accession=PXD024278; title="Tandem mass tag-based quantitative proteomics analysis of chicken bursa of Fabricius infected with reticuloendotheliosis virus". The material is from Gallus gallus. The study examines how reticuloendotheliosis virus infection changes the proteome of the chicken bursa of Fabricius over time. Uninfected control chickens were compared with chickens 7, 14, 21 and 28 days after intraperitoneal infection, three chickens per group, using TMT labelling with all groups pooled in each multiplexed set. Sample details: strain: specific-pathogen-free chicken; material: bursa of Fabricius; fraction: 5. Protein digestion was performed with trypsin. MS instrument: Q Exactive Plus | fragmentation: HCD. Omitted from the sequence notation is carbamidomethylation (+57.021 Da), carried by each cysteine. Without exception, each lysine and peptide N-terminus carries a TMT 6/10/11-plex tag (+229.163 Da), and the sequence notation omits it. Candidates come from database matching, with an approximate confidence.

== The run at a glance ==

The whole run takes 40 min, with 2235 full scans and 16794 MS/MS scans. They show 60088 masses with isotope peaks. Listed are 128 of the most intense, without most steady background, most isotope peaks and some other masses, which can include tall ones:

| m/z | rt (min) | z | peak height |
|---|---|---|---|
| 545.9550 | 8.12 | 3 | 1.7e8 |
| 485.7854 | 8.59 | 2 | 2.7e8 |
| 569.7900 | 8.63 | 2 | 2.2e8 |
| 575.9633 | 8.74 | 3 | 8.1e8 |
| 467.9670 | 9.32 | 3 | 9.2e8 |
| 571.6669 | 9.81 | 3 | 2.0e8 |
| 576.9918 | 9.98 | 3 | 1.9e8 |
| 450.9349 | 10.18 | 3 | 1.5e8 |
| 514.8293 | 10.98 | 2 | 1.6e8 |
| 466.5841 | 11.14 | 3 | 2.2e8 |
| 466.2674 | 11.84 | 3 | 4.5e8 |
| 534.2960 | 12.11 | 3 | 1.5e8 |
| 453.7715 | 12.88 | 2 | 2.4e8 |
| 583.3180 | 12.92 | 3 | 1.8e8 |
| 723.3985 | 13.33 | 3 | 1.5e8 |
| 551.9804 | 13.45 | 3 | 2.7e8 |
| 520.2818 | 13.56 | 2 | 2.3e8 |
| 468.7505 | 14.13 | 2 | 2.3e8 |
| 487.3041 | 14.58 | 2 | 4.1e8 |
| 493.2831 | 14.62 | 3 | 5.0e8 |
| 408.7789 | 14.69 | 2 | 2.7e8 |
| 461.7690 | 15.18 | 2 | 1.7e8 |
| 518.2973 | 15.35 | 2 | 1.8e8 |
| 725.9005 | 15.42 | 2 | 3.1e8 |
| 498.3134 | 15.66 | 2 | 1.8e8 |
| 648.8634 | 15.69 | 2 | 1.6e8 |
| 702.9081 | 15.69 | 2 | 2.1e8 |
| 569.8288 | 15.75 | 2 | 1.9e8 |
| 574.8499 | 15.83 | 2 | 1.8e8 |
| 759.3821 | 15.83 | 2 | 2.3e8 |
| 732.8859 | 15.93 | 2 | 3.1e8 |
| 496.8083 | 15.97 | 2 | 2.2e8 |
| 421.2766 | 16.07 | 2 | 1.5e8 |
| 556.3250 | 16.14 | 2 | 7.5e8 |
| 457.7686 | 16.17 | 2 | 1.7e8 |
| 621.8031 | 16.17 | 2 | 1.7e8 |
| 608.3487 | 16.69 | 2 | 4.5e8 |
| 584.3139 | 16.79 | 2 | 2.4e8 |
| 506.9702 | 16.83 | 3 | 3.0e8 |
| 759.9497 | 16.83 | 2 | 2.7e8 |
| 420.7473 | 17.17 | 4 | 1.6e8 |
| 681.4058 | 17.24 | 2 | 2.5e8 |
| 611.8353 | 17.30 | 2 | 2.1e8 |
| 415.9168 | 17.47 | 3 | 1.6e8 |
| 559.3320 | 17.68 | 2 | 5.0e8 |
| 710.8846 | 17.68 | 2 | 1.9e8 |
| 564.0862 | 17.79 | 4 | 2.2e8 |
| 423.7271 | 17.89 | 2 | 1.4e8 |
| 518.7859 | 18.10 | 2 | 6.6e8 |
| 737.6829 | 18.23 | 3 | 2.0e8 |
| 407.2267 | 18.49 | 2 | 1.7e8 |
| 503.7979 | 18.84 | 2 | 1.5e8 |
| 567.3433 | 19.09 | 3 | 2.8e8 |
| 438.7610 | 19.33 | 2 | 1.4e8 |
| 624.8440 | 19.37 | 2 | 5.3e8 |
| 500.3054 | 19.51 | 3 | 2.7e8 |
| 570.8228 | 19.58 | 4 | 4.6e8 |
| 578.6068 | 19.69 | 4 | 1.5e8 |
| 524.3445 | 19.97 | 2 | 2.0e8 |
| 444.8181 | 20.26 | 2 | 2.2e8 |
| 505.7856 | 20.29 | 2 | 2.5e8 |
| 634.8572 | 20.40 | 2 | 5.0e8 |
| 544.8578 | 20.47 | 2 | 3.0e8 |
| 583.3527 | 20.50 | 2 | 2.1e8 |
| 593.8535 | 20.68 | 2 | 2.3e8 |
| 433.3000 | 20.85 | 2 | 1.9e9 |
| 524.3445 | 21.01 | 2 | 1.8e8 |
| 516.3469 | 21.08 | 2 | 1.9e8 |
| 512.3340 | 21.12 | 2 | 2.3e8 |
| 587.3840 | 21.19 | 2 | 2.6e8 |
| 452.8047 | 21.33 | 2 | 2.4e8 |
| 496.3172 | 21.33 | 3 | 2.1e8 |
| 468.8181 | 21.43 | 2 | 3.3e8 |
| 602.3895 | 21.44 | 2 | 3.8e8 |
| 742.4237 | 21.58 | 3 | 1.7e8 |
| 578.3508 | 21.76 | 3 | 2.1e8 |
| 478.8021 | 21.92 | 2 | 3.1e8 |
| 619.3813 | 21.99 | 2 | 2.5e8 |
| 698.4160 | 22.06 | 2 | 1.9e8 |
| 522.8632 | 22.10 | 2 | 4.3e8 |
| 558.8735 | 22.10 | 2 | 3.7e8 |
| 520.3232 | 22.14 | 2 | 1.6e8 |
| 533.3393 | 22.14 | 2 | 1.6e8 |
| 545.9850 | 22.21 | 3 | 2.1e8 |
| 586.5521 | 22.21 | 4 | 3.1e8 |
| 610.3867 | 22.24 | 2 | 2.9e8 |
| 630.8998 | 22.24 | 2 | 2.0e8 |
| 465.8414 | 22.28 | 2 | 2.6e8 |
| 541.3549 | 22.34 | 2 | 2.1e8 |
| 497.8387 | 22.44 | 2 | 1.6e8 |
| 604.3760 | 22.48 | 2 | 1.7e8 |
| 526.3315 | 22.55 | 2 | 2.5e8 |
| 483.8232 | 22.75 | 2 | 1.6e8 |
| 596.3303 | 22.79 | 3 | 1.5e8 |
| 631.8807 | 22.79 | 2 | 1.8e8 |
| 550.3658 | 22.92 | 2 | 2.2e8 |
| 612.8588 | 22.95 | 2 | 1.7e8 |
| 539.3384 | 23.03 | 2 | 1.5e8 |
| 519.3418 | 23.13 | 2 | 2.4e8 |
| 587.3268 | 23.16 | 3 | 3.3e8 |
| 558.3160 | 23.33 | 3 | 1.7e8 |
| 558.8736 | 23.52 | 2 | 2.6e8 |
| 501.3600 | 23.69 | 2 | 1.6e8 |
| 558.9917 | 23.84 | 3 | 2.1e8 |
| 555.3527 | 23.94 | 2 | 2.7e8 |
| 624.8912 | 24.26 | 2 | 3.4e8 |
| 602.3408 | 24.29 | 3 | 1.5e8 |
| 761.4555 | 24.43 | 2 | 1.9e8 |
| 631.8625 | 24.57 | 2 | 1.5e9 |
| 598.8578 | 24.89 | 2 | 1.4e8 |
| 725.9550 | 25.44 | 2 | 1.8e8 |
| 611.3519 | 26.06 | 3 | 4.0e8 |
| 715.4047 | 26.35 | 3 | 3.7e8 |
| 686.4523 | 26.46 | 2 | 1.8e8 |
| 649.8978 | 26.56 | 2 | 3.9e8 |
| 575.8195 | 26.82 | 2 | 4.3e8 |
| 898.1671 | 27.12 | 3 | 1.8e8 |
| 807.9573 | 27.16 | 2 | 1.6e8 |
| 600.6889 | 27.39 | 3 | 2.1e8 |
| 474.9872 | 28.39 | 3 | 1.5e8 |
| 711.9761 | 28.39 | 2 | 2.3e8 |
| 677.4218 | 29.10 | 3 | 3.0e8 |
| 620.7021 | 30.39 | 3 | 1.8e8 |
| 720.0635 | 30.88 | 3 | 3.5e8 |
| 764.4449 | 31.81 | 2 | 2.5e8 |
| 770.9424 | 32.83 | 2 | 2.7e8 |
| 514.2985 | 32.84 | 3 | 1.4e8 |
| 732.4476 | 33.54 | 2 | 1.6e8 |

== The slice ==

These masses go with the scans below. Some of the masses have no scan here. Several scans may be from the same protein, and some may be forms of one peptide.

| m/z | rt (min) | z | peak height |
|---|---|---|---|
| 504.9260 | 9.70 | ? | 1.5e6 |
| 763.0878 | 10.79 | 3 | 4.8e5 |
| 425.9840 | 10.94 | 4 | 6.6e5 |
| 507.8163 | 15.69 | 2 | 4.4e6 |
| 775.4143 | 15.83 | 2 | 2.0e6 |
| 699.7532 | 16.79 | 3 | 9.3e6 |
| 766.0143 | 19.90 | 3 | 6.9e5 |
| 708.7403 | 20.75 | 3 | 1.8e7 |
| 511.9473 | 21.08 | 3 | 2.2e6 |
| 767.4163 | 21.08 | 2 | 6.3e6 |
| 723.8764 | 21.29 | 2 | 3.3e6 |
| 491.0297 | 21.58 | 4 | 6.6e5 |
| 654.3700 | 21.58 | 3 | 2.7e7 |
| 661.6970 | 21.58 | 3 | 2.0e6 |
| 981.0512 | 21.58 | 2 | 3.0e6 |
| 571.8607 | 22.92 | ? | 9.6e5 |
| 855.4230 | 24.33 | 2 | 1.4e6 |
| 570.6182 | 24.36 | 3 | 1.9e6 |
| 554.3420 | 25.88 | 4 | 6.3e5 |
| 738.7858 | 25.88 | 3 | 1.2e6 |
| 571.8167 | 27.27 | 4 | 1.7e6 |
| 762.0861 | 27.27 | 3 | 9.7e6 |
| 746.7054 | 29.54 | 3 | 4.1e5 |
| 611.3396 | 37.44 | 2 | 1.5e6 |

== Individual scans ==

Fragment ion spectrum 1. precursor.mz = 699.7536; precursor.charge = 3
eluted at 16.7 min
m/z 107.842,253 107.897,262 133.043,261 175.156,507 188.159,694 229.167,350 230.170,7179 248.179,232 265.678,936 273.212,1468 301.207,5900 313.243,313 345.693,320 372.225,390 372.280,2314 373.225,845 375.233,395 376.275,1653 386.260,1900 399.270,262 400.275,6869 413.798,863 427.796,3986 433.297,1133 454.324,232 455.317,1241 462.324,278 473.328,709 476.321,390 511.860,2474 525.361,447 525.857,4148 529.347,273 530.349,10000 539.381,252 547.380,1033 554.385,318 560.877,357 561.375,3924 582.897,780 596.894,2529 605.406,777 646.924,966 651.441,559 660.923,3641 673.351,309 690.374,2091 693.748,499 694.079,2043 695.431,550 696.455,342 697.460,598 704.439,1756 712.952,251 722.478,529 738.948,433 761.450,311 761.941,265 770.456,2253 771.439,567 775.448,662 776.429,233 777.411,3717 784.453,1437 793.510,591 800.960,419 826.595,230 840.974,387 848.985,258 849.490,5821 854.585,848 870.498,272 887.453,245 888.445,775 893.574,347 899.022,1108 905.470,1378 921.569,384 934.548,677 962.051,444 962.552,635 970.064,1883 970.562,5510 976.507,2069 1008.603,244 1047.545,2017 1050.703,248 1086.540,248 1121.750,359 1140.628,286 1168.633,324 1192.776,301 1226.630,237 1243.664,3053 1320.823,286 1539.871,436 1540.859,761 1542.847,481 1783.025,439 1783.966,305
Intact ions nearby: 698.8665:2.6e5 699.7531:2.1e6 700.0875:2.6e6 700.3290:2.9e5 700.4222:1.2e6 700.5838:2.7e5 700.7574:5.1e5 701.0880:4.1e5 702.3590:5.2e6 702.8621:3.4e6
Candidate: AVPKPVAAQSCPGK
ID confidence: confident, 99%
Other possibilities: none close
Assigned peaks: immonium C(cam) (133.043) | intact tag (230.170) | y3++ (265.678) | a1 (273.212) | b1 (301.207) | y4++ (345.693) | a2 (372.280) | y1 (376.275) | b2 (400.275) | b4++ (427.796) | y2 (433.297) | internal PK (455.317) | b5++ (476.321) | b6++ (525.857) | y3 (530.349) | internal VPK (554.385) | b7++ (561.375) | b8++ (596.894) | internal VPKP (651.441) | b9++ (660.923) | y4-NH3 (673.351) | y4 (690.374) | prec-H2O+++ (693.748) | prec-NH3+++ (694.079) | b10-H2O++ (695.431) | b10++ (704.439) | internal PKPVA (722.478) | b11-H2O++ (775.448) | y5 (777.411) | b11++ (784.453) | internal PKPVAA (793.510) | y11++ (800.960) | a4 (826.595) | y12-NH3++ (840.974) | y12++ (849.490) | b4 (854.585) | y6-H2O (887.453) | y6-NH3 (888.445) | y13++ (899.022) | y6 (905.470) | y7 (976.507) | y8 (1047.545) | b6 (1050.703) | b7 (1121.750) | b8 (1192.776) | y10-NH3 (1226.630) | y10 (1243.664)

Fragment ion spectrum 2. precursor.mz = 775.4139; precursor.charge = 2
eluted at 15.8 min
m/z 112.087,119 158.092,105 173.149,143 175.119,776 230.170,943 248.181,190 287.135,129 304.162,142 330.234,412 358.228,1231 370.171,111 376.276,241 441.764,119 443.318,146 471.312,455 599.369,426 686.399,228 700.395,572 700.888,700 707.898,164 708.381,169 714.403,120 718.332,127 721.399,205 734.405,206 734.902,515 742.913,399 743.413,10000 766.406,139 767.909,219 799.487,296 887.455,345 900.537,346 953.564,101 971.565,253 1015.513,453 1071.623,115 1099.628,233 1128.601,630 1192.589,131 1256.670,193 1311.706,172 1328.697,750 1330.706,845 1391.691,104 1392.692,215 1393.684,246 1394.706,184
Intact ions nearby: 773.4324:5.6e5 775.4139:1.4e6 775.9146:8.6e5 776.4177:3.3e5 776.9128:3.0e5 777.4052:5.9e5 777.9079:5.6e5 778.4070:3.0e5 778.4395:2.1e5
Candidate: QLQSLTAQM[+15.9949]ER
ID confidence: confident, 99%
Other possibilities: none close
Assigned peaks: immonium R-NH3 (112.087) | y1-NH3 (158.092) | y1 (175.119) | intact tag (230.170) | y2-NH3 (287.135) | y2 (304.162) | a1 (330.234) | b1 (358.228) | a2 (443.318) | b2 (471.312) | b3 (599.369) | b4 (686.399) | prec-CH4SO++ (743.413) | prec-H2O++ (766.406) | b5 (799.487) | y8-CH4SO (887.455) | b6 (900.537) | b7-H2O (953.564) | b7 (971.565) | y9-CH4SO (1015.513) | b8 (1099.628) | y10-CH4SO (1128.601) | y10 (1192.589) | b10-CH4SO (1311.706)

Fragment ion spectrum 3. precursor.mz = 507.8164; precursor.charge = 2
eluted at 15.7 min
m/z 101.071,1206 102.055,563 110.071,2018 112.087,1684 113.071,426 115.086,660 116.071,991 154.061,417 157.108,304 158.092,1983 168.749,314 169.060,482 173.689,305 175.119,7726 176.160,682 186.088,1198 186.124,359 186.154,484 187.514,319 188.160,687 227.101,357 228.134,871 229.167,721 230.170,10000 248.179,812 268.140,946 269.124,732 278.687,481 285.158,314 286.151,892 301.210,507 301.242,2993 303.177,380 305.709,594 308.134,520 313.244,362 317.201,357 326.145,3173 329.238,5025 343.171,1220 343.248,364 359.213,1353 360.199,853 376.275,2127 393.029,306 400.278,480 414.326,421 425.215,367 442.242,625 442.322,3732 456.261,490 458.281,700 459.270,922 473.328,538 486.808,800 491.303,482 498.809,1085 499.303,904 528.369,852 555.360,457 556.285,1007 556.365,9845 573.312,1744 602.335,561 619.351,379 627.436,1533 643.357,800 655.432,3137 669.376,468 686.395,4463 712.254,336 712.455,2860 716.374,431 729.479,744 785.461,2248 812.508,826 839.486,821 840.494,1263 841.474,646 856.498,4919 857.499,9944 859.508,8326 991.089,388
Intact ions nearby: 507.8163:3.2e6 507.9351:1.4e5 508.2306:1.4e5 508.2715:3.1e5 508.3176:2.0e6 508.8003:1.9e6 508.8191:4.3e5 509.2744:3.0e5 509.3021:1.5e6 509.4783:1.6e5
Candidate: VINVGQR
ID confidence: confident, 99%
Other possibilities: none close
Assigned peaks: immonium Q (101.071) | immonium R-NH3 (112.087) | y1-H2O (157.108) | y1-NH3 (158.092) | y1 (175.119) | internal GQ (186.088) | internal IN (228.134) | intact tag (230.170) | internal VGQ (285.158) | y2-NH3 (286.151) | a1 (301.242) | y2 (303.177) | b1 (329.238) | y3-NH3 (343.171) | y3 (360.199) | a2 (414.326) | y4-NH3 (442.242) | b2 (442.322) | y4 (459.270) | prec-H2O++ (498.809) | prec-NH3++ (499.303) | a3 (528.369) | y5-NH3 (556.285) | b3 (556.365) | y5 (573.312) | a4 (627.436) | b4 (655.432) | y6 (686.395) | b5 (712.455)

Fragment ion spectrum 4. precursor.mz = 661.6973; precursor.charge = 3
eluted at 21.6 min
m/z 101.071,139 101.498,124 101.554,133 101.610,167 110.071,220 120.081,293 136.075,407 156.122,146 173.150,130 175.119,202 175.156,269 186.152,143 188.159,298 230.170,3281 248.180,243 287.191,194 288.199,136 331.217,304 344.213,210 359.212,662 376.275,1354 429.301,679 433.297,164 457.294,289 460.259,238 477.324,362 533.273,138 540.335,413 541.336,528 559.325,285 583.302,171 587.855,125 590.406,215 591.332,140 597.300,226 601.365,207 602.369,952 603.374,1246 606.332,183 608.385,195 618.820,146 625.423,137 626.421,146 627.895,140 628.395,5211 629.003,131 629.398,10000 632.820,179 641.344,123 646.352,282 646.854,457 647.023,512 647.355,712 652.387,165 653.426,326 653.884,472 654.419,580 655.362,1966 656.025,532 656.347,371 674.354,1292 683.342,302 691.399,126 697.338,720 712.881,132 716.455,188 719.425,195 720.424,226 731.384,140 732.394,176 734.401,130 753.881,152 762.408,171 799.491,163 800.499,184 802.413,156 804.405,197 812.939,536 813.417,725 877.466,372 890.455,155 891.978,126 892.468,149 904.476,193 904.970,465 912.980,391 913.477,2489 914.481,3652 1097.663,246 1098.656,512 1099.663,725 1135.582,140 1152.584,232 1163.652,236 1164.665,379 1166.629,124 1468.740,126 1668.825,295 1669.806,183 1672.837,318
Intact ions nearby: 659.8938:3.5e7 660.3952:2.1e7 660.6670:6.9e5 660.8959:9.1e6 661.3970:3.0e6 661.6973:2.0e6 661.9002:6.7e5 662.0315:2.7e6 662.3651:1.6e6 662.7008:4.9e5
Candidate: ETVDQLQQAEITK with a sodium ion in place of a proton (+21.982 Da); the site is not settled
ID confidence: fairly confident, 90%
Other possibilities: none close
Assigned peaks: immonium Q (101.071) | intact tag (230.170) | y3-NH3++ (287.191) | a1 (331.217) | b1 (359.212) | y1 (376.275) | b2 (460.259) | y2 (477.324) | b3 (559.325) | y3 (590.406) | y8++ (591.332) | y9-NH3++ (646.854) | y9-NH3++ isotope (647.355) | y9++ (655.362) | prec-NH3+++ (656.025) | b4-H2O (656.347) | b4 (674.354) | y10++ (712.881) | y11++ (762.408) | b5 (802.413) | y12++ (812.939) | y8-H2O (1163.652)

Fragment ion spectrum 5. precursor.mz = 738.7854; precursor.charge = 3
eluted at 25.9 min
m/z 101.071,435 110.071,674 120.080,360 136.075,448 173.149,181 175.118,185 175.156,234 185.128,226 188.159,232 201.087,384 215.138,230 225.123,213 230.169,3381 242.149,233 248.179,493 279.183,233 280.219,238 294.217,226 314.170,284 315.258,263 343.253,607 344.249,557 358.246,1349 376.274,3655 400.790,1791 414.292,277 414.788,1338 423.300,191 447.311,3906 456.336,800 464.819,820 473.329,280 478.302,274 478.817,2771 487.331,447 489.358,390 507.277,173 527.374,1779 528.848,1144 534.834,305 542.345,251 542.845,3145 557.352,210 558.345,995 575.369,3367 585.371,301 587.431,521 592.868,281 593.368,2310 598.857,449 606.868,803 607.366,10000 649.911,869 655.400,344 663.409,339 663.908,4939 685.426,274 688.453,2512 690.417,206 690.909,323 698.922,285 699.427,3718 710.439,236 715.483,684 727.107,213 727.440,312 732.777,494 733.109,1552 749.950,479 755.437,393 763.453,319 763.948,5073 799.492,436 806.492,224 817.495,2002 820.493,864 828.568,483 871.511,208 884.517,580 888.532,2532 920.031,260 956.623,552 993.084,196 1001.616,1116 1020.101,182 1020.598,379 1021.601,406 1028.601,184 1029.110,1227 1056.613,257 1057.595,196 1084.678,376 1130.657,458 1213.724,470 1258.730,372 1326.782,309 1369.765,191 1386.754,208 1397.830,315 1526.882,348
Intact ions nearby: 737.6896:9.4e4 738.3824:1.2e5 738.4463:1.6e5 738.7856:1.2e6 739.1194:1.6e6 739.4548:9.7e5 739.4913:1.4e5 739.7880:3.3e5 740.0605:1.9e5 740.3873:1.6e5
Candidate: KQIQQELAELQAK
ID confidence: confident, 99%
Other possibilities: none close
Assigned peaks: immonium Q (101.071) | internal LA (185.128) | internal AE (201.087) | intact tag (230.169) | internal QI (242.149) | b1++ (294.217) | internal ELA (314.170) | b2++ (358.246) | y1 (376.274) | b3++ (414.788) | y2 (447.311) | b4++ (478.817) | b5++ (542.845) | y3-NH3 (558.345) | y3 (575.369) | b1 (587.431) | b6-NH3++ (598.857) | b6++ (607.366) | b7-NH3++ (655.400) | b7++ (663.908) | y4 (688.453) | b8-H2O++ (690.417) | b8-NH3++ (690.909) | b8++ (699.427) | b2 (715.483) | prec-H2O+++ (732.777) | prec-NH3+++ (733.109) | b9-NH3++ (755.437) | b9++ (763.948) | y5 (817.495) | b10++ (820.493) | b3 (828.568) | y6-NH3 (871.511) | b11++ (884.517) | y6 (888.532) | b12++ (920.031) | b4 (956.623) | y7 (1001.616) | b5 (1084.678) | y8 (1130.657) | b6 (1213.724) | b9 (1526.882)

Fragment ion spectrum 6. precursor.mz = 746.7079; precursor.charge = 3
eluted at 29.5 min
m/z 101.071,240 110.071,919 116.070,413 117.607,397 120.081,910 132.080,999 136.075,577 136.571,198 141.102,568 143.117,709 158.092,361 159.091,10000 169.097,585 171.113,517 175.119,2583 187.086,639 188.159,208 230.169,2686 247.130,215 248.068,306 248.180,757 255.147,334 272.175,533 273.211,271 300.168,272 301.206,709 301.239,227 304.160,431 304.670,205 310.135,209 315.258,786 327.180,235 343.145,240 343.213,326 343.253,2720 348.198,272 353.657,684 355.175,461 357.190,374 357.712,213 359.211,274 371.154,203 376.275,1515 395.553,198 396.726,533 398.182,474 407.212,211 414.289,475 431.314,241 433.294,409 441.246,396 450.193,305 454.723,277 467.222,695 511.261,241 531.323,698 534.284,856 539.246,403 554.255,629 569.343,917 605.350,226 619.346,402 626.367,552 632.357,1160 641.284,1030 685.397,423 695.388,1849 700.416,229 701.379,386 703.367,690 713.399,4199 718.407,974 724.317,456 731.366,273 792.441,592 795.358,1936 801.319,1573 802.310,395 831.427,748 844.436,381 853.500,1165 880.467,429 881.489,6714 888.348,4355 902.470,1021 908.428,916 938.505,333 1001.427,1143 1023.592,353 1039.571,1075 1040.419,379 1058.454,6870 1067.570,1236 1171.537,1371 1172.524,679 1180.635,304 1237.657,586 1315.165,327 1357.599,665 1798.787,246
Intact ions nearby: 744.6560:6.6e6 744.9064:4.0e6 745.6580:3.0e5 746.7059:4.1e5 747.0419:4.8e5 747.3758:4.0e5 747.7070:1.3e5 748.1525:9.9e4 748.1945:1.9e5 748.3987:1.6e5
Candidate: LPEGSPAWLGISCSSYER
ID confidence: confident, 99%
Other possibilities: none close
Assigned peaks: immonium Y (136.075) | internal PA-CO (141.102) | internal LG-CO (143.117) | y1-NH3 (158.092) | immonium W (159.091) | internal PA (169.097) | internal LG (171.113) | y1 (175.119) | intact tag (230.169) | internal SC (248.068) | internal WL-CO (272.175) | internal WL (300.168) | y2 (304.160) | a1 (315.258) | b1 (343.253) | internal PAW (355.175) | internal WLG (357.190) | internal PEGS (371.154) | y3-NH3 (450.193) | y3 (467.222) | internal PEGSPA (539.246) | y4 (554.255) | b3 (569.343) | b4 (626.367) | y5 (641.284) | b5-H2O (695.388) | b5 (713.399) | b6-H2O (792.441) | y6 (801.319) | a7 (853.500) | b7 (881.489) | y7 (888.348) | y8 (1001.427) | a8 (1039.571) | y9 (1058.454) | b8 (1067.570) | y10 (1171.537) | b9 (1180.635) | b10 (1237.657) | y11 (1357.599) | y16 (1798.787)

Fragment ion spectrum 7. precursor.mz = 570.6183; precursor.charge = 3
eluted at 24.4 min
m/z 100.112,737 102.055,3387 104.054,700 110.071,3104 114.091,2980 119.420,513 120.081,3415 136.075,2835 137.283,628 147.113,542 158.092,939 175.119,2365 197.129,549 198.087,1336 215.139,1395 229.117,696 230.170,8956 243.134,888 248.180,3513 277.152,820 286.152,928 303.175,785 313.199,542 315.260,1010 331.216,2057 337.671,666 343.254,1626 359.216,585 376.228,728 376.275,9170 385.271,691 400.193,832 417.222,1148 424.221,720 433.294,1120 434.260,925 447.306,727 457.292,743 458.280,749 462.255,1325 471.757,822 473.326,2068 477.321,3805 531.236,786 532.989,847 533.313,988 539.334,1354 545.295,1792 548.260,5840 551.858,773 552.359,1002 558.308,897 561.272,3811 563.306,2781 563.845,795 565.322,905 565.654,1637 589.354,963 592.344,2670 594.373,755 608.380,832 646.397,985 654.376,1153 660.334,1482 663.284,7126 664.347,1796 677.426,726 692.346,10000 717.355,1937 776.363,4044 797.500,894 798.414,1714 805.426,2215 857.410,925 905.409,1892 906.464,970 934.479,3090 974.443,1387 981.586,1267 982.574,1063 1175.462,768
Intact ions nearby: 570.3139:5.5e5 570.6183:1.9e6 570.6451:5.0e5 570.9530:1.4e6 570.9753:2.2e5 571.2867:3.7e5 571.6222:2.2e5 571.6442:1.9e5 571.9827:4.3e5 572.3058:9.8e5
Candidate: TMTELEIDMNQR
ID confidence: confident, 99%
Other possibilities: none close
Assigned peaks: immonium E (102.055) | immonium M (104.054) | y1-NH3 (158.092) | y1 (175.119) | intact tag (230.170) | y2-NH3 (286.152) | y2 (303.175) | b1 (331.216) | y3-NH3 (400.193) | y3 (417.222) | a2 (434.260) | b2 (462.255) | y4-NH3 (531.236) | b3-H2O (545.295) | y4 (548.260) | b3 (563.306) | y5 (663.284) | a4 (664.347) | b4 (692.346) | y6 (776.363) | b5 (805.426) | y7 (905.409) | b6 (934.479)

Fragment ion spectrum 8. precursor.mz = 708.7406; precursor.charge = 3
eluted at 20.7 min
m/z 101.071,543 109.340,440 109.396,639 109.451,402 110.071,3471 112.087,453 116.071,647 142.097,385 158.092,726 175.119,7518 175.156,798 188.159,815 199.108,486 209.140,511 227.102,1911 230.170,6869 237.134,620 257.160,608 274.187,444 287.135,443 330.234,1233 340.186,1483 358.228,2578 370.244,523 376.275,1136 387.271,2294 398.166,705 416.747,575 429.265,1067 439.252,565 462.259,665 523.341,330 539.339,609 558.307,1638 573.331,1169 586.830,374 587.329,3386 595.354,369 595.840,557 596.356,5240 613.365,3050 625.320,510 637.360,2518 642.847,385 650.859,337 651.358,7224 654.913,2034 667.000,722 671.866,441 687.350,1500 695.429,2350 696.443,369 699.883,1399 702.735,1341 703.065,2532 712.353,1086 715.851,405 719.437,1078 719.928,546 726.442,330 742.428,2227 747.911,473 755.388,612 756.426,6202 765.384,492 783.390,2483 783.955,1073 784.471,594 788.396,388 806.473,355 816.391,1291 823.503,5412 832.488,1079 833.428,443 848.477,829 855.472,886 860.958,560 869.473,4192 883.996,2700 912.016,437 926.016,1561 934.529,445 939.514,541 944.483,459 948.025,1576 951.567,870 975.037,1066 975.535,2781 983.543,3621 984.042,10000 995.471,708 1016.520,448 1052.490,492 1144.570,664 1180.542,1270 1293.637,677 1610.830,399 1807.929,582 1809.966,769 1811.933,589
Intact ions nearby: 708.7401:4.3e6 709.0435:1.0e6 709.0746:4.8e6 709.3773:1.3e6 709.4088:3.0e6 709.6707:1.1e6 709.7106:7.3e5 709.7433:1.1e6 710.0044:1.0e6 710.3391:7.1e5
Candidate: QAEEEKQPLPELVR
ID confidence: confident, 99%
Other possibilities: none close
Assigned peaks: immonium Q (101.071) | immonium R-NH3 (112.087) | y1-NH3 (158.092) | y1 (175.119) | internal PE-CO (199.108) | internal PE (227.102) | intact tag (230.170) | y2-NH3 (257.160) | y2 (274.187) | a1 (330.234) | internal LPE (340.186) | b1 (358.228) | y3-NH3 (370.244) | y3 (387.271) | b2 (429.265) | internal PELV (439.252) | b3 (558.307) | b6++ (587.329) | y5-H2O (595.354) | y5 (613.365) | b7-NH3++ (642.847) | b7++ (651.358) | y9++ (654.913) | b4 (687.350) | b8++ (699.883) | prec-H2O+++ (702.735) | prec-NH3+++ (703.065) | y10++ (719.437) | b9-NH3++ (747.911) | b9++ (756.426) | y11++ (783.955) | a5 (788.396) | y7-NH3 (806.473) | b5 (816.391) | y7 (823.503) | y12++ (848.477) | b11-NH3++ (860.958) | b11++ (869.473) | y13++ (883.996) | b12++ (926.016) | y8-NH3 (934.529) | y8 (951.567)

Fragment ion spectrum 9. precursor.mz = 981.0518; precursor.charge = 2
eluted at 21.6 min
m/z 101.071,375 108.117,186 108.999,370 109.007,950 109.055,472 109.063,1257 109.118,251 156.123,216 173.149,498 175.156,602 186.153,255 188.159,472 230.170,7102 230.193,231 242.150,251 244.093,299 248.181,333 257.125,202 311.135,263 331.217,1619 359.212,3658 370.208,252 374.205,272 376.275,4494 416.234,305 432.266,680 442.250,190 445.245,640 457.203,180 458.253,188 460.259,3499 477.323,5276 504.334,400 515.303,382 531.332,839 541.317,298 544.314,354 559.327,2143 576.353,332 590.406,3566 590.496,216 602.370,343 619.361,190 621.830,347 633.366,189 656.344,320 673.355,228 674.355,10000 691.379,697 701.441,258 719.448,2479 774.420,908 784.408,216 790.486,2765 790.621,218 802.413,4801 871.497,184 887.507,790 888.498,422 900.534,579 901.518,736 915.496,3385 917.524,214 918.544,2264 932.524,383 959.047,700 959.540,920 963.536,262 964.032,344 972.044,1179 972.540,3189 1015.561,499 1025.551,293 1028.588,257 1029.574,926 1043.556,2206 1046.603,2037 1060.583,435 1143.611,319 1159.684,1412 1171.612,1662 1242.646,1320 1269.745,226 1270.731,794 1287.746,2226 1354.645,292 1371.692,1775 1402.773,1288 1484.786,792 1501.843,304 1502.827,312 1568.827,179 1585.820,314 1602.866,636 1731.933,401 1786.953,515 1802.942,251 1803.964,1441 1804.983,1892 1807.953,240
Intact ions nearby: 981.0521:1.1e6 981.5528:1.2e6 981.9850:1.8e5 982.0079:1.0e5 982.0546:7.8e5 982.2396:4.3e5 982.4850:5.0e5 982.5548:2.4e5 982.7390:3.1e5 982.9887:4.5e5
Relative to scan 4, the neutral mass is about 21.98 Da lighter. Shared peaks include that scan's b1, b2, b3, b4, b5, y1, y2 and y3.
Candidate: ETVDQLQQAEITK
ID confidence: confident, 99%
Other possibilities: none close
Assigned peaks: immonium Q (101.071) | intact tag (230.170) | internal QL (242.150) | internal DQ (244.093) | internal QQ (257.125) | a1 (331.217) | b1 (359.212) | internal QLQ (370.208) | y1 (376.275) | a2 (432.266) | b2-H2O (442.250) | internal QQAE (457.203) | b2 (460.259) | y2 (477.323) | a3 (531.332) | b3-H2O (541.317) | b3 (559.327) | y3 (590.406) | b4-H2O (656.344) | b4 (674.355) | y4-H2O (701.441) | y4 (719.448) | a5 (774.420) | b5-H2O (784.408) | y5 (790.486) | b5 (802.413) | a6 (887.507) | y6-H2O (900.534) | y6-NH3 (901.518) | b6 (915.496) | y6 (918.544) | prec-H2O++ (972.044) | prec-NH3++ (972.540) | a7 (1015.561) | b7-H2O (1025.551) | y7-H2O (1028.588) | y7-NH3 (1029.574) | b7 (1043.556) | y7 (1046.603) | a8 (1143.611) | y8 (1159.684) | b8 (1171.612) | b9 (1242.646) | y9-H2O (1269.745) | y9 (1287.746) | b10 (1371.692) | y10 (1402.773) | b11 (1484.786) | y11 (1501.843) | b12 (1585.820)

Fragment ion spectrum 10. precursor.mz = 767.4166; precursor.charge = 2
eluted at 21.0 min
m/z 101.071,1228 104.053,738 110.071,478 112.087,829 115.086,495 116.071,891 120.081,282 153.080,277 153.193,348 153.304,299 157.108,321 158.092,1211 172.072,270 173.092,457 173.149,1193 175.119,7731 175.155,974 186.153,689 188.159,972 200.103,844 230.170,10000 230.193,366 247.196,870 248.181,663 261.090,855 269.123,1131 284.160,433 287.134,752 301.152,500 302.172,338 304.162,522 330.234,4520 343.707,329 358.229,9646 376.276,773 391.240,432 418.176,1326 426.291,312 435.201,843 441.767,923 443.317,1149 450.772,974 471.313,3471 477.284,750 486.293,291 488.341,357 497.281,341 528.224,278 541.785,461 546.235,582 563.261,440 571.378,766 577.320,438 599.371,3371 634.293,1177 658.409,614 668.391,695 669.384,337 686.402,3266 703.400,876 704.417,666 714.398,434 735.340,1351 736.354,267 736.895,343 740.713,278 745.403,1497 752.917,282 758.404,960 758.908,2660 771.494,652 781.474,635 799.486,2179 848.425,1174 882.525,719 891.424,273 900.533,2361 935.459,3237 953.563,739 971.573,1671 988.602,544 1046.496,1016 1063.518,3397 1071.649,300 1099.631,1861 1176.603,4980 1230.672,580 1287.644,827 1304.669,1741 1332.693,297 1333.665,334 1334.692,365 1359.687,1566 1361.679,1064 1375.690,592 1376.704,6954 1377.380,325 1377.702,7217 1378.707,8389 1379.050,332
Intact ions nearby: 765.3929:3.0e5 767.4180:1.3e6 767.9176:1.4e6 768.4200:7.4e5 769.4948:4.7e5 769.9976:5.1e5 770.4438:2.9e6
Against scan 2, this peptide measures about 15.99 Da lighter. Recurring here: that scan's b3, b4, b5, b6, b7, b8, y1 and y2. Shifted by that mass: scan 2's y10 to 1176.603.
Candidate: QLQSLTAQMER
ID confidence: confident, 99%
Other possibilities: none close
Assigned peaks: immonium Q (101.071) | immonium M (104.053) | immonium R-NH3 (112.087) | y1-H2O (157.108) | y1-NH3 (158.092) | internal TA (173.092) | y1 (175.119) | internal AQ (200.103) | intact tag (230.170) | internal ME (261.090) | internal SLT-H2O (284.160) | y2-NH3 (287.134) | internal TAQ (301.152) | internal SLT (302.172) | y2 (304.162) | a1 (330.234) | b1 (358.229) | y3-NH3 (418.176) | y3 (435.201) | a2 (443.317) | b2 (471.313) | y4-NH3 (546.235) | y4 (563.261) | a3 (571.378) | b3 (599.371) | y5 (634.293) | a4 (658.409) | b4-H2O (668.391) | b4 (686.402) | y6 (735.340) | prec-H2O++ (758.404) | prec-NH3++ (758.908) | a5 (771.494) | b5-H2O (781.474) | b5 (799.486) | y7 (848.425) | b6-H2O (882.525) | b6 (900.533) | y8 (935.459) | b7-H2O (953.563) | b7 (971.573) | y9-NH3 (1046.496) | y9 (1063.518) | b8 (1099.631) | y10 (1176.603) | b9 (1230.672)

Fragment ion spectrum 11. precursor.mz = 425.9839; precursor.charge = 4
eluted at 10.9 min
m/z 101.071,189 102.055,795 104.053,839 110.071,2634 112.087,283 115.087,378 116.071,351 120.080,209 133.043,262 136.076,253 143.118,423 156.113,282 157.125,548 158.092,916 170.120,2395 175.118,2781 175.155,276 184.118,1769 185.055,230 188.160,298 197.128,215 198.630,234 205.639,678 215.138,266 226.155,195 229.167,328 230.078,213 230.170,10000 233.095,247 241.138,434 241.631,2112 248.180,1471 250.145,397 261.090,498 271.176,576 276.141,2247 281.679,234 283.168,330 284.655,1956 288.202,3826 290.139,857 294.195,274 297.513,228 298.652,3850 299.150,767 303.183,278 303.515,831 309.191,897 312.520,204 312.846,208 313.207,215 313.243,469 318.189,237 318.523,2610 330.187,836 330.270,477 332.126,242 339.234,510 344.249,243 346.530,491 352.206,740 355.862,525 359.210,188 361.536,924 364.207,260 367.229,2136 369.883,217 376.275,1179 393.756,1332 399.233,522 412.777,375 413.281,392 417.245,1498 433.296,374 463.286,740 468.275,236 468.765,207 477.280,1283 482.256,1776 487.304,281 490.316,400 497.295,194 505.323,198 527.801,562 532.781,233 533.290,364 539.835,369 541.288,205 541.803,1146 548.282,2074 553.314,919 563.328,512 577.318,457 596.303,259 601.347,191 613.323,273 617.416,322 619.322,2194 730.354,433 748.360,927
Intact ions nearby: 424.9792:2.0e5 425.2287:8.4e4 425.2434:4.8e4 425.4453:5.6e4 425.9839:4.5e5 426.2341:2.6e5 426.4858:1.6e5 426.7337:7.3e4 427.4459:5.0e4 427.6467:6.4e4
Candidate: HDNKEAMEIR
ID confidence: confident, 99%
Other possibilities: none close
Assigned peaks: immonium E (102.055) | immonium M (104.053) | immonium H (110.071) | immonium R-NH3 (112.087) | y1-NH3 (158.092) | y1 (175.118) | b1++ (184.118) | internal DN (230.078) | intact tag (230.170) | internal ME-CO (233.095) | b2++ (241.631) | internal ME (261.090) | y2-NH3 (271.176) | y2 (288.202) | b3-NH3++ (290.139) | b3++ (298.652) | b4+++ (318.523) | internal EAM (332.126) | a1 (339.234) | b5+++ (361.536) | b1 (367.229) | y3-H2O (399.233) | y3 (417.245) | b4-H2O++ (468.275) | b4-NH3++ (468.765) | b4++ (477.280) | b2 (482.256) | internal KE (487.304) | b5-NH3++ (533.290) | b5++ (541.803) | y4 (548.282) | y7++ (553.314) | b6++ (577.318) | b3 (596.303) | internal NKE (601.347) | y5 (619.322) | y6-H2O (730.354) | y6 (748.360)

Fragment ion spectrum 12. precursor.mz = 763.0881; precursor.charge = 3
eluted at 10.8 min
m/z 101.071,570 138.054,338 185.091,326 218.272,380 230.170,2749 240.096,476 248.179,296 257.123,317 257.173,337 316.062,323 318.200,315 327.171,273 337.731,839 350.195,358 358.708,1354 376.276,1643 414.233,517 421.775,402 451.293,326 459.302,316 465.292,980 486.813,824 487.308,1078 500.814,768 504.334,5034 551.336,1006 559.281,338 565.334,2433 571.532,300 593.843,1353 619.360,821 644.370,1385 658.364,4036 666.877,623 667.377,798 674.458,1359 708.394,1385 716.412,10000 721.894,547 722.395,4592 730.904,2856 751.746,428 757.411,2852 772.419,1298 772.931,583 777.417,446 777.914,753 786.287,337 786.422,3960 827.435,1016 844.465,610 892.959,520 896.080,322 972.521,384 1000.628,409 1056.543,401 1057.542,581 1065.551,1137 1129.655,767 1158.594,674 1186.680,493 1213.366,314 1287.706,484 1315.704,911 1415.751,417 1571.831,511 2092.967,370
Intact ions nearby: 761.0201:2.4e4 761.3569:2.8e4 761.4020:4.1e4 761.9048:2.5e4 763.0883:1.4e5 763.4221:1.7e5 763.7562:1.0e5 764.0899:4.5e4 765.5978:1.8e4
Candidate: SKPASAEGEQQPDQK
ID confidence: confident, 99%
Other possibilities: none close
Assigned peaks: immonium Q (101.071) | intact tag (230.170) | internal QQ (257.123) | b2++ (337.731) | y4-NH3++ (350.195) | y4++ (358.708) | y1 (376.276) | y5-NH3++ (414.233) | b4++ (421.775) | b5++ (465.292) | y2-NH3 (487.308) | b6++ (500.814) | y2 (504.334) | b7++ (565.334) | b8++ (593.843) | y3 (619.360) | b9++ (658.364) | b2 (674.458) | y4 (716.412) | b10++ (722.395) | prec-NH3+++ (757.411) | b11-H2O++ (777.417) | b11-NH3++ (777.914) | b11++ (786.422) | y5-NH3 (827.435) | y5 (844.465) | y6 (972.521) | b6 (1000.628) | b7 (1129.655) | y8 (1158.594) | b8 (1186.680) | b9 (1315.704) | b11 (1571.831)

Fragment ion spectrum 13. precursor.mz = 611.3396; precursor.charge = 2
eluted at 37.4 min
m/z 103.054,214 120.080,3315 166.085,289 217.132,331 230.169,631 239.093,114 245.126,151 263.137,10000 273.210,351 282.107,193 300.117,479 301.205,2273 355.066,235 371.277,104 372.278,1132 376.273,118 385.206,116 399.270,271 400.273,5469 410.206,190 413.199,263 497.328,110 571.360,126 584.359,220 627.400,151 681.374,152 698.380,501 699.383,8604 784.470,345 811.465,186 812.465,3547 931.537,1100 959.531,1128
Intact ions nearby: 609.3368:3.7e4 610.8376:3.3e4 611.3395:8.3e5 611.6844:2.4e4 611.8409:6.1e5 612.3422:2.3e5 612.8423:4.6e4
Candidate: AVPSDLFPF
ID confidence: confident, 99%
Other possibilities: none close
Assigned peaks: immonium F (120.080) | y1 (166.085) | intact tag (230.169) | y2-H2O (245.126) | y2 (263.137) | a1 (273.210) | internal PSD-H2O (282.107) | internal PSD (300.117) | b1 (301.205) | a2 (372.278) | b2 (400.273) | y3 (410.206) | internal PSDL (413.199) | b3 (497.328) | b4 (584.359) | b5-H2O (681.374) | b5 (699.383) | a6 (784.470) | b6 (812.465) | a7 (931.537) | b7 (959.531)

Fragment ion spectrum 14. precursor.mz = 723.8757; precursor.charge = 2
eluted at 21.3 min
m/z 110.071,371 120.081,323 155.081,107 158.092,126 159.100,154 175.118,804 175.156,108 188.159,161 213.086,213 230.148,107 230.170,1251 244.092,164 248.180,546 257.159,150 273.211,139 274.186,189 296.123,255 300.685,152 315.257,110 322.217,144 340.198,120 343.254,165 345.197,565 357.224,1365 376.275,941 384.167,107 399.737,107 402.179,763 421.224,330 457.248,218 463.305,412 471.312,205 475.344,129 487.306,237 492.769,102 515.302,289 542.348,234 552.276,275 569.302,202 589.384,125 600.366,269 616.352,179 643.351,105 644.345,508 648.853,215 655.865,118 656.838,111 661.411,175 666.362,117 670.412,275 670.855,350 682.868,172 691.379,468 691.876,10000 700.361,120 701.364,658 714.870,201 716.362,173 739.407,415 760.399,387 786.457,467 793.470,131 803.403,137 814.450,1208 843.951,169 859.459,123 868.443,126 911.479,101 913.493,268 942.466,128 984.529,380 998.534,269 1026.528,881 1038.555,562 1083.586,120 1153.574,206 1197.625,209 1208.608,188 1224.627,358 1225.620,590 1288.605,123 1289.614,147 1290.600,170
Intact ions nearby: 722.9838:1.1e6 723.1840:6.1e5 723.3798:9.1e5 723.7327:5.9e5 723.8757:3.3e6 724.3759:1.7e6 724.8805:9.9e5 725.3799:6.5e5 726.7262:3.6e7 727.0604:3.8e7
Candidate: DGLEGLPDM[+15.9949]VR
ID confidence: confident, 99%
Other possibilities: none close
Assigned peaks: y1-NH3 (158.092) | y1 (175.118) | intact tag (230.170) | y2-NH3 (257.159) | y2 (274.186) | b1 (345.197) | y3-CH4SO (357.224) | y3 (421.224) | a3 (487.306) | b3 (515.302) | y5-CH4SO (569.302) | a4 (616.352) | b4 (644.345) | prec-CH4SO++ (691.876) | b5 (701.364) | prec-H2O++ (714.870) | y7-CH4SO (739.407) | a6 (786.457) | y7 (803.403) | b6 (814.450) | a8 (998.534) | b8 (1026.528) | y10-CH4SO (1038.555)
Likely interfering peptide: LQAQQDAVNIVCHSK, 3+, precursor 723.73. Ions: y1 (376.275) | y2 (463.305) | b2 (471.312) | b3 (542.348) | y3 (600.366) | y4 (760.399) | y5 (859.459) | b6 (913.493) | b7 (984.529)

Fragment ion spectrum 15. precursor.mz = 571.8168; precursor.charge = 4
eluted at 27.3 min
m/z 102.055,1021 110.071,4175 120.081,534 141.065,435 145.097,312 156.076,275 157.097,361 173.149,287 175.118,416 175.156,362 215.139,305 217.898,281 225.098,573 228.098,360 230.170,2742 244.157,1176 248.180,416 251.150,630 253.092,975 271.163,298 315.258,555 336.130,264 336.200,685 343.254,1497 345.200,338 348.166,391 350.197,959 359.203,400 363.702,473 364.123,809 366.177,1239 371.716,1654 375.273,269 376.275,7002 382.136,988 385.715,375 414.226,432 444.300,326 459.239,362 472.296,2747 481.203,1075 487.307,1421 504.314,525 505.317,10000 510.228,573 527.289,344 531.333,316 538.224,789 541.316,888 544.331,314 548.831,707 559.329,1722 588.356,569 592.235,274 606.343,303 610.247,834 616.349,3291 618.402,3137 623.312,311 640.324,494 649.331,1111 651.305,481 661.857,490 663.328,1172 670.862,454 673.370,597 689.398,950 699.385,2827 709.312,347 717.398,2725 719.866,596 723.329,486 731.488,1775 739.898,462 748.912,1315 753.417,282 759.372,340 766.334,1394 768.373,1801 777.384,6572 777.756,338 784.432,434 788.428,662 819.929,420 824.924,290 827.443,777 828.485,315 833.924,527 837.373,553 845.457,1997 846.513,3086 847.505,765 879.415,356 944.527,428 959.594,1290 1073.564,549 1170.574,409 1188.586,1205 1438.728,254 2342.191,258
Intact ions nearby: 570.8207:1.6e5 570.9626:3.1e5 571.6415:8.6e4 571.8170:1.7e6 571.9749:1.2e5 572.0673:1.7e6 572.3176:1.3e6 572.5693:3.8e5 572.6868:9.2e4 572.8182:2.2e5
Candidate: LESGTAGVEDHLDLLEK
ID confidence: confident, 99%
Other possibilities: none close
Assigned peaks: immonium E (102.055) | immonium H (110.071) | internal GV (157.097) | internal DH-CO (225.098) | intact tag (230.170) | y2-H2O++ (244.157) | internal HL (251.150) | internal DH (253.092) | a1 (315.258) | b1 (343.254) | internal EDH-H2O (364.123) | internal DHL (366.177) | y1 (376.275) | internal EDH (382.136) | a2 (444.300) | b2 (472.296) | internal VEDH (481.203) | y2-H2O (487.307) | y2 (505.317) | a3 (531.333) | b3-H2O (541.316) | y7++ (548.831) | b3 (559.329) | a4 (588.356) | y8++ (606.343) | b4 (616.349) | y3 (618.402) | y9-H2O++ (661.857) | b11++ (663.328) | y9++ (670.862) | a5 (689.398) | b5-H2O (699.385) | b5 (717.398) | b12++ (719.866) | y4 (731.488) | y11-H2O++ (739.898) | y11++ (748.912) | b13-H2O++ (768.373) | b13++ (777.384) | y12++ (784.432) | b6 (788.428) | b14-H2O++ (824.924) | b7-H2O (827.443) | b14++ (833.924) | b7 (845.457) | y5 (846.513) | b8 (944.527) | y6 (959.594) | b9 (1073.564) | b10-H2O (1170.574) | b10 (1188.586) | b12 (1438.728)

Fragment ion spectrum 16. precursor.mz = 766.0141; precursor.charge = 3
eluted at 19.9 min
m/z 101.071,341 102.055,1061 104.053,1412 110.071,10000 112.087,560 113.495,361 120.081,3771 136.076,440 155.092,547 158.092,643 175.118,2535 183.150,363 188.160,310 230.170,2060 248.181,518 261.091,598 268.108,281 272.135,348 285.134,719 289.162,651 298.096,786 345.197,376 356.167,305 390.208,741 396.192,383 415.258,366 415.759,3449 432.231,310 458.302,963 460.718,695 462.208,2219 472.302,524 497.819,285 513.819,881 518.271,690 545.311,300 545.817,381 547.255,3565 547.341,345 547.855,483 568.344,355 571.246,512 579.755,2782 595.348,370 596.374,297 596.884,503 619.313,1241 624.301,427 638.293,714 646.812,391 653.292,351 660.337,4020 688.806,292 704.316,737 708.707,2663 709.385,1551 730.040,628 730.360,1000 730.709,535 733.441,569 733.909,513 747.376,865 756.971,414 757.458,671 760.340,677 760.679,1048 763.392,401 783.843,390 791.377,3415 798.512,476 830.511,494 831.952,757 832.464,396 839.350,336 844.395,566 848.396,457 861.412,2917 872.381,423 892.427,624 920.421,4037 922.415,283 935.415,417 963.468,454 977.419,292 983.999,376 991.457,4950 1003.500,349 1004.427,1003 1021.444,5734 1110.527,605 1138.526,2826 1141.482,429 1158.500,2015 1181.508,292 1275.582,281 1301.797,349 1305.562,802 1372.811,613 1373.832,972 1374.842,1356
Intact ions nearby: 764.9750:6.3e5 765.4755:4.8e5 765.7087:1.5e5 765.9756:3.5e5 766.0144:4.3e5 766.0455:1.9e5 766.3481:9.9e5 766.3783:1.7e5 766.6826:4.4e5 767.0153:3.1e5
Candidate: DSDLMEAFHCNQTQTNR
ID confidence: confident, 99%
Other possibilities: none close
Assigned peaks: immonium Q (101.071) | immonium E (102.055) | immonium M (104.053) | immonium H (110.071) | immonium R-NH3 (112.087) | immonium F (120.081) | y1-NH3 (158.092) | y1 (175.118) | intact tag (230.170) | internal ME (261.091) | y2-NH3 (272.135) | internal FH (285.134) | y2 (289.162) | internal HC (298.096) | b1 (345.197) | internal AFH (356.167) | y3 (390.208) | b2 (432.231) | y4 (518.271) | b3 (547.255) | y9-NH3++ (571.246) | y9++ (579.755) | y5 (619.313) | b9++ (638.293) | y10++ (653.292) | b4 (660.337) | y11++ (688.806) | y6 (747.376) | prec-NH3+++ (760.340) | prec-NH3+++ isotope (760.679) | b5 (791.377) | y7-NH3 (844.395) | y7 (861.412) | a6 (892.427) | b6 (920.421) | a7 (963.468) | b7 (991.457) | b15++ (1004.427) | y8 (1021.444) | a8 (1110.527) | b8 (1138.526) | y9-NH3 (1141.482) | y9 (1158.500) | b9 (1275.582) | y10 (1305.562)

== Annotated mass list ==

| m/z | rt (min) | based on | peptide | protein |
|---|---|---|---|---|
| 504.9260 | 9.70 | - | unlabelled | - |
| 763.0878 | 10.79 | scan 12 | SKPASAEGEQQPDQK | USP5 |
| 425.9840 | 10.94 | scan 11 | HDNKEAMEIR | PFKFB2 |
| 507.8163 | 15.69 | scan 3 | VINVGQR | PFKFB2 |
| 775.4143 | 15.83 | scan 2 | QLQSLTAQM[+15.9949]ER | apoAIV |
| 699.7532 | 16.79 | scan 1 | AVPKPVAAQSCPGK | NOLC1 |
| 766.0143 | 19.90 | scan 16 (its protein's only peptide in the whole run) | DSDLMEAFHCNQTQTNR | RAD1 (rests on one peptide) |
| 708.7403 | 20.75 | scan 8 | QAEEEKQPLPELVR | USP5 |
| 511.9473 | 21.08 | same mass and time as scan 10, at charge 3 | QLQSLTAQMER | apoAIV |
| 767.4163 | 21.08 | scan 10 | QLQSLTAQMER | apoAIV |
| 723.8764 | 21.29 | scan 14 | DGLEGLPDM[+15.9949]VR | USP5 |
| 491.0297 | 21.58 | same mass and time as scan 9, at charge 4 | ETVDQLQQAEITK | apoAIV |
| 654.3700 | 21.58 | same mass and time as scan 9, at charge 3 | ETVDQLQQAEITK | apoAIV |
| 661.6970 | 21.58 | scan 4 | ETVDQLQQAEITK and a sodium ion in place of a proton (+21.982 Da), position not fixed by the fragments | apoAIV |
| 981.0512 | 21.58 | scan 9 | ETVDQLQQAEITK | apoAIV |
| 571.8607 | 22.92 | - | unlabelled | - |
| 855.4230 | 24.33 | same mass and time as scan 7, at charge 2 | TMTELEIDMNQR | USP5 |
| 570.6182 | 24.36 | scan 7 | TMTELEIDMNQR | USP5 |
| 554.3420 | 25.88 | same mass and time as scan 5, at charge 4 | KQIQQELAELQAK | apoAIV |
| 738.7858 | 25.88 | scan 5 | KQIQQELAELQAK | apoAIV |
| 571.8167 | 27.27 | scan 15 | LESGTAGVEDHLDLLEK | apoAIV |
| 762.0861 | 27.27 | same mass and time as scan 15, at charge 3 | LESGTAGVEDHLDLLEK | apoAIV |
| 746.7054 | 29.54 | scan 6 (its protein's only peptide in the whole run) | LPEGSPAWLGISCSSYER | Ngfi-A binding protein 1 (Q8QG58) (rests on one peptide) |
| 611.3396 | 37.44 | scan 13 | AVPSDLFPF | NOLC1 |

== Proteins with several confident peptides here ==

- Scans 1 and 13: 2 peptides of Nucleolar and coiled-body phosphoprotein 1 (NOLC1, A0A8V0Z6M3). These scans cover residues 6-14 and 225-238 of its 692 residues.
- Scans 2, 4, 5, 9, 10 and 15: 4 peptides of Apolipoprotein A-IV (apoAIV, O93601). These scans cover residues 43-55, 99-111, 236-246 and 332-348 of its 366 residues.
- Scans 3 and 11: 2 peptides of 6-phosphofructo-2-kinase/fructose-2,6-bisphosphatase 2 (PFKFB2, A0A8V1AI32). These scans cover residues 261-270 and 386-392 of its 690 residues.
- Scans 7, 8, 12 and 14: 4 peptides of Ubiquitin carboxyl-terminal hydrolase (USP5, A0A8V0ZUX9). These scans cover residues 133-143, 291-302, 389-403 and 508-521 of its 855 residues.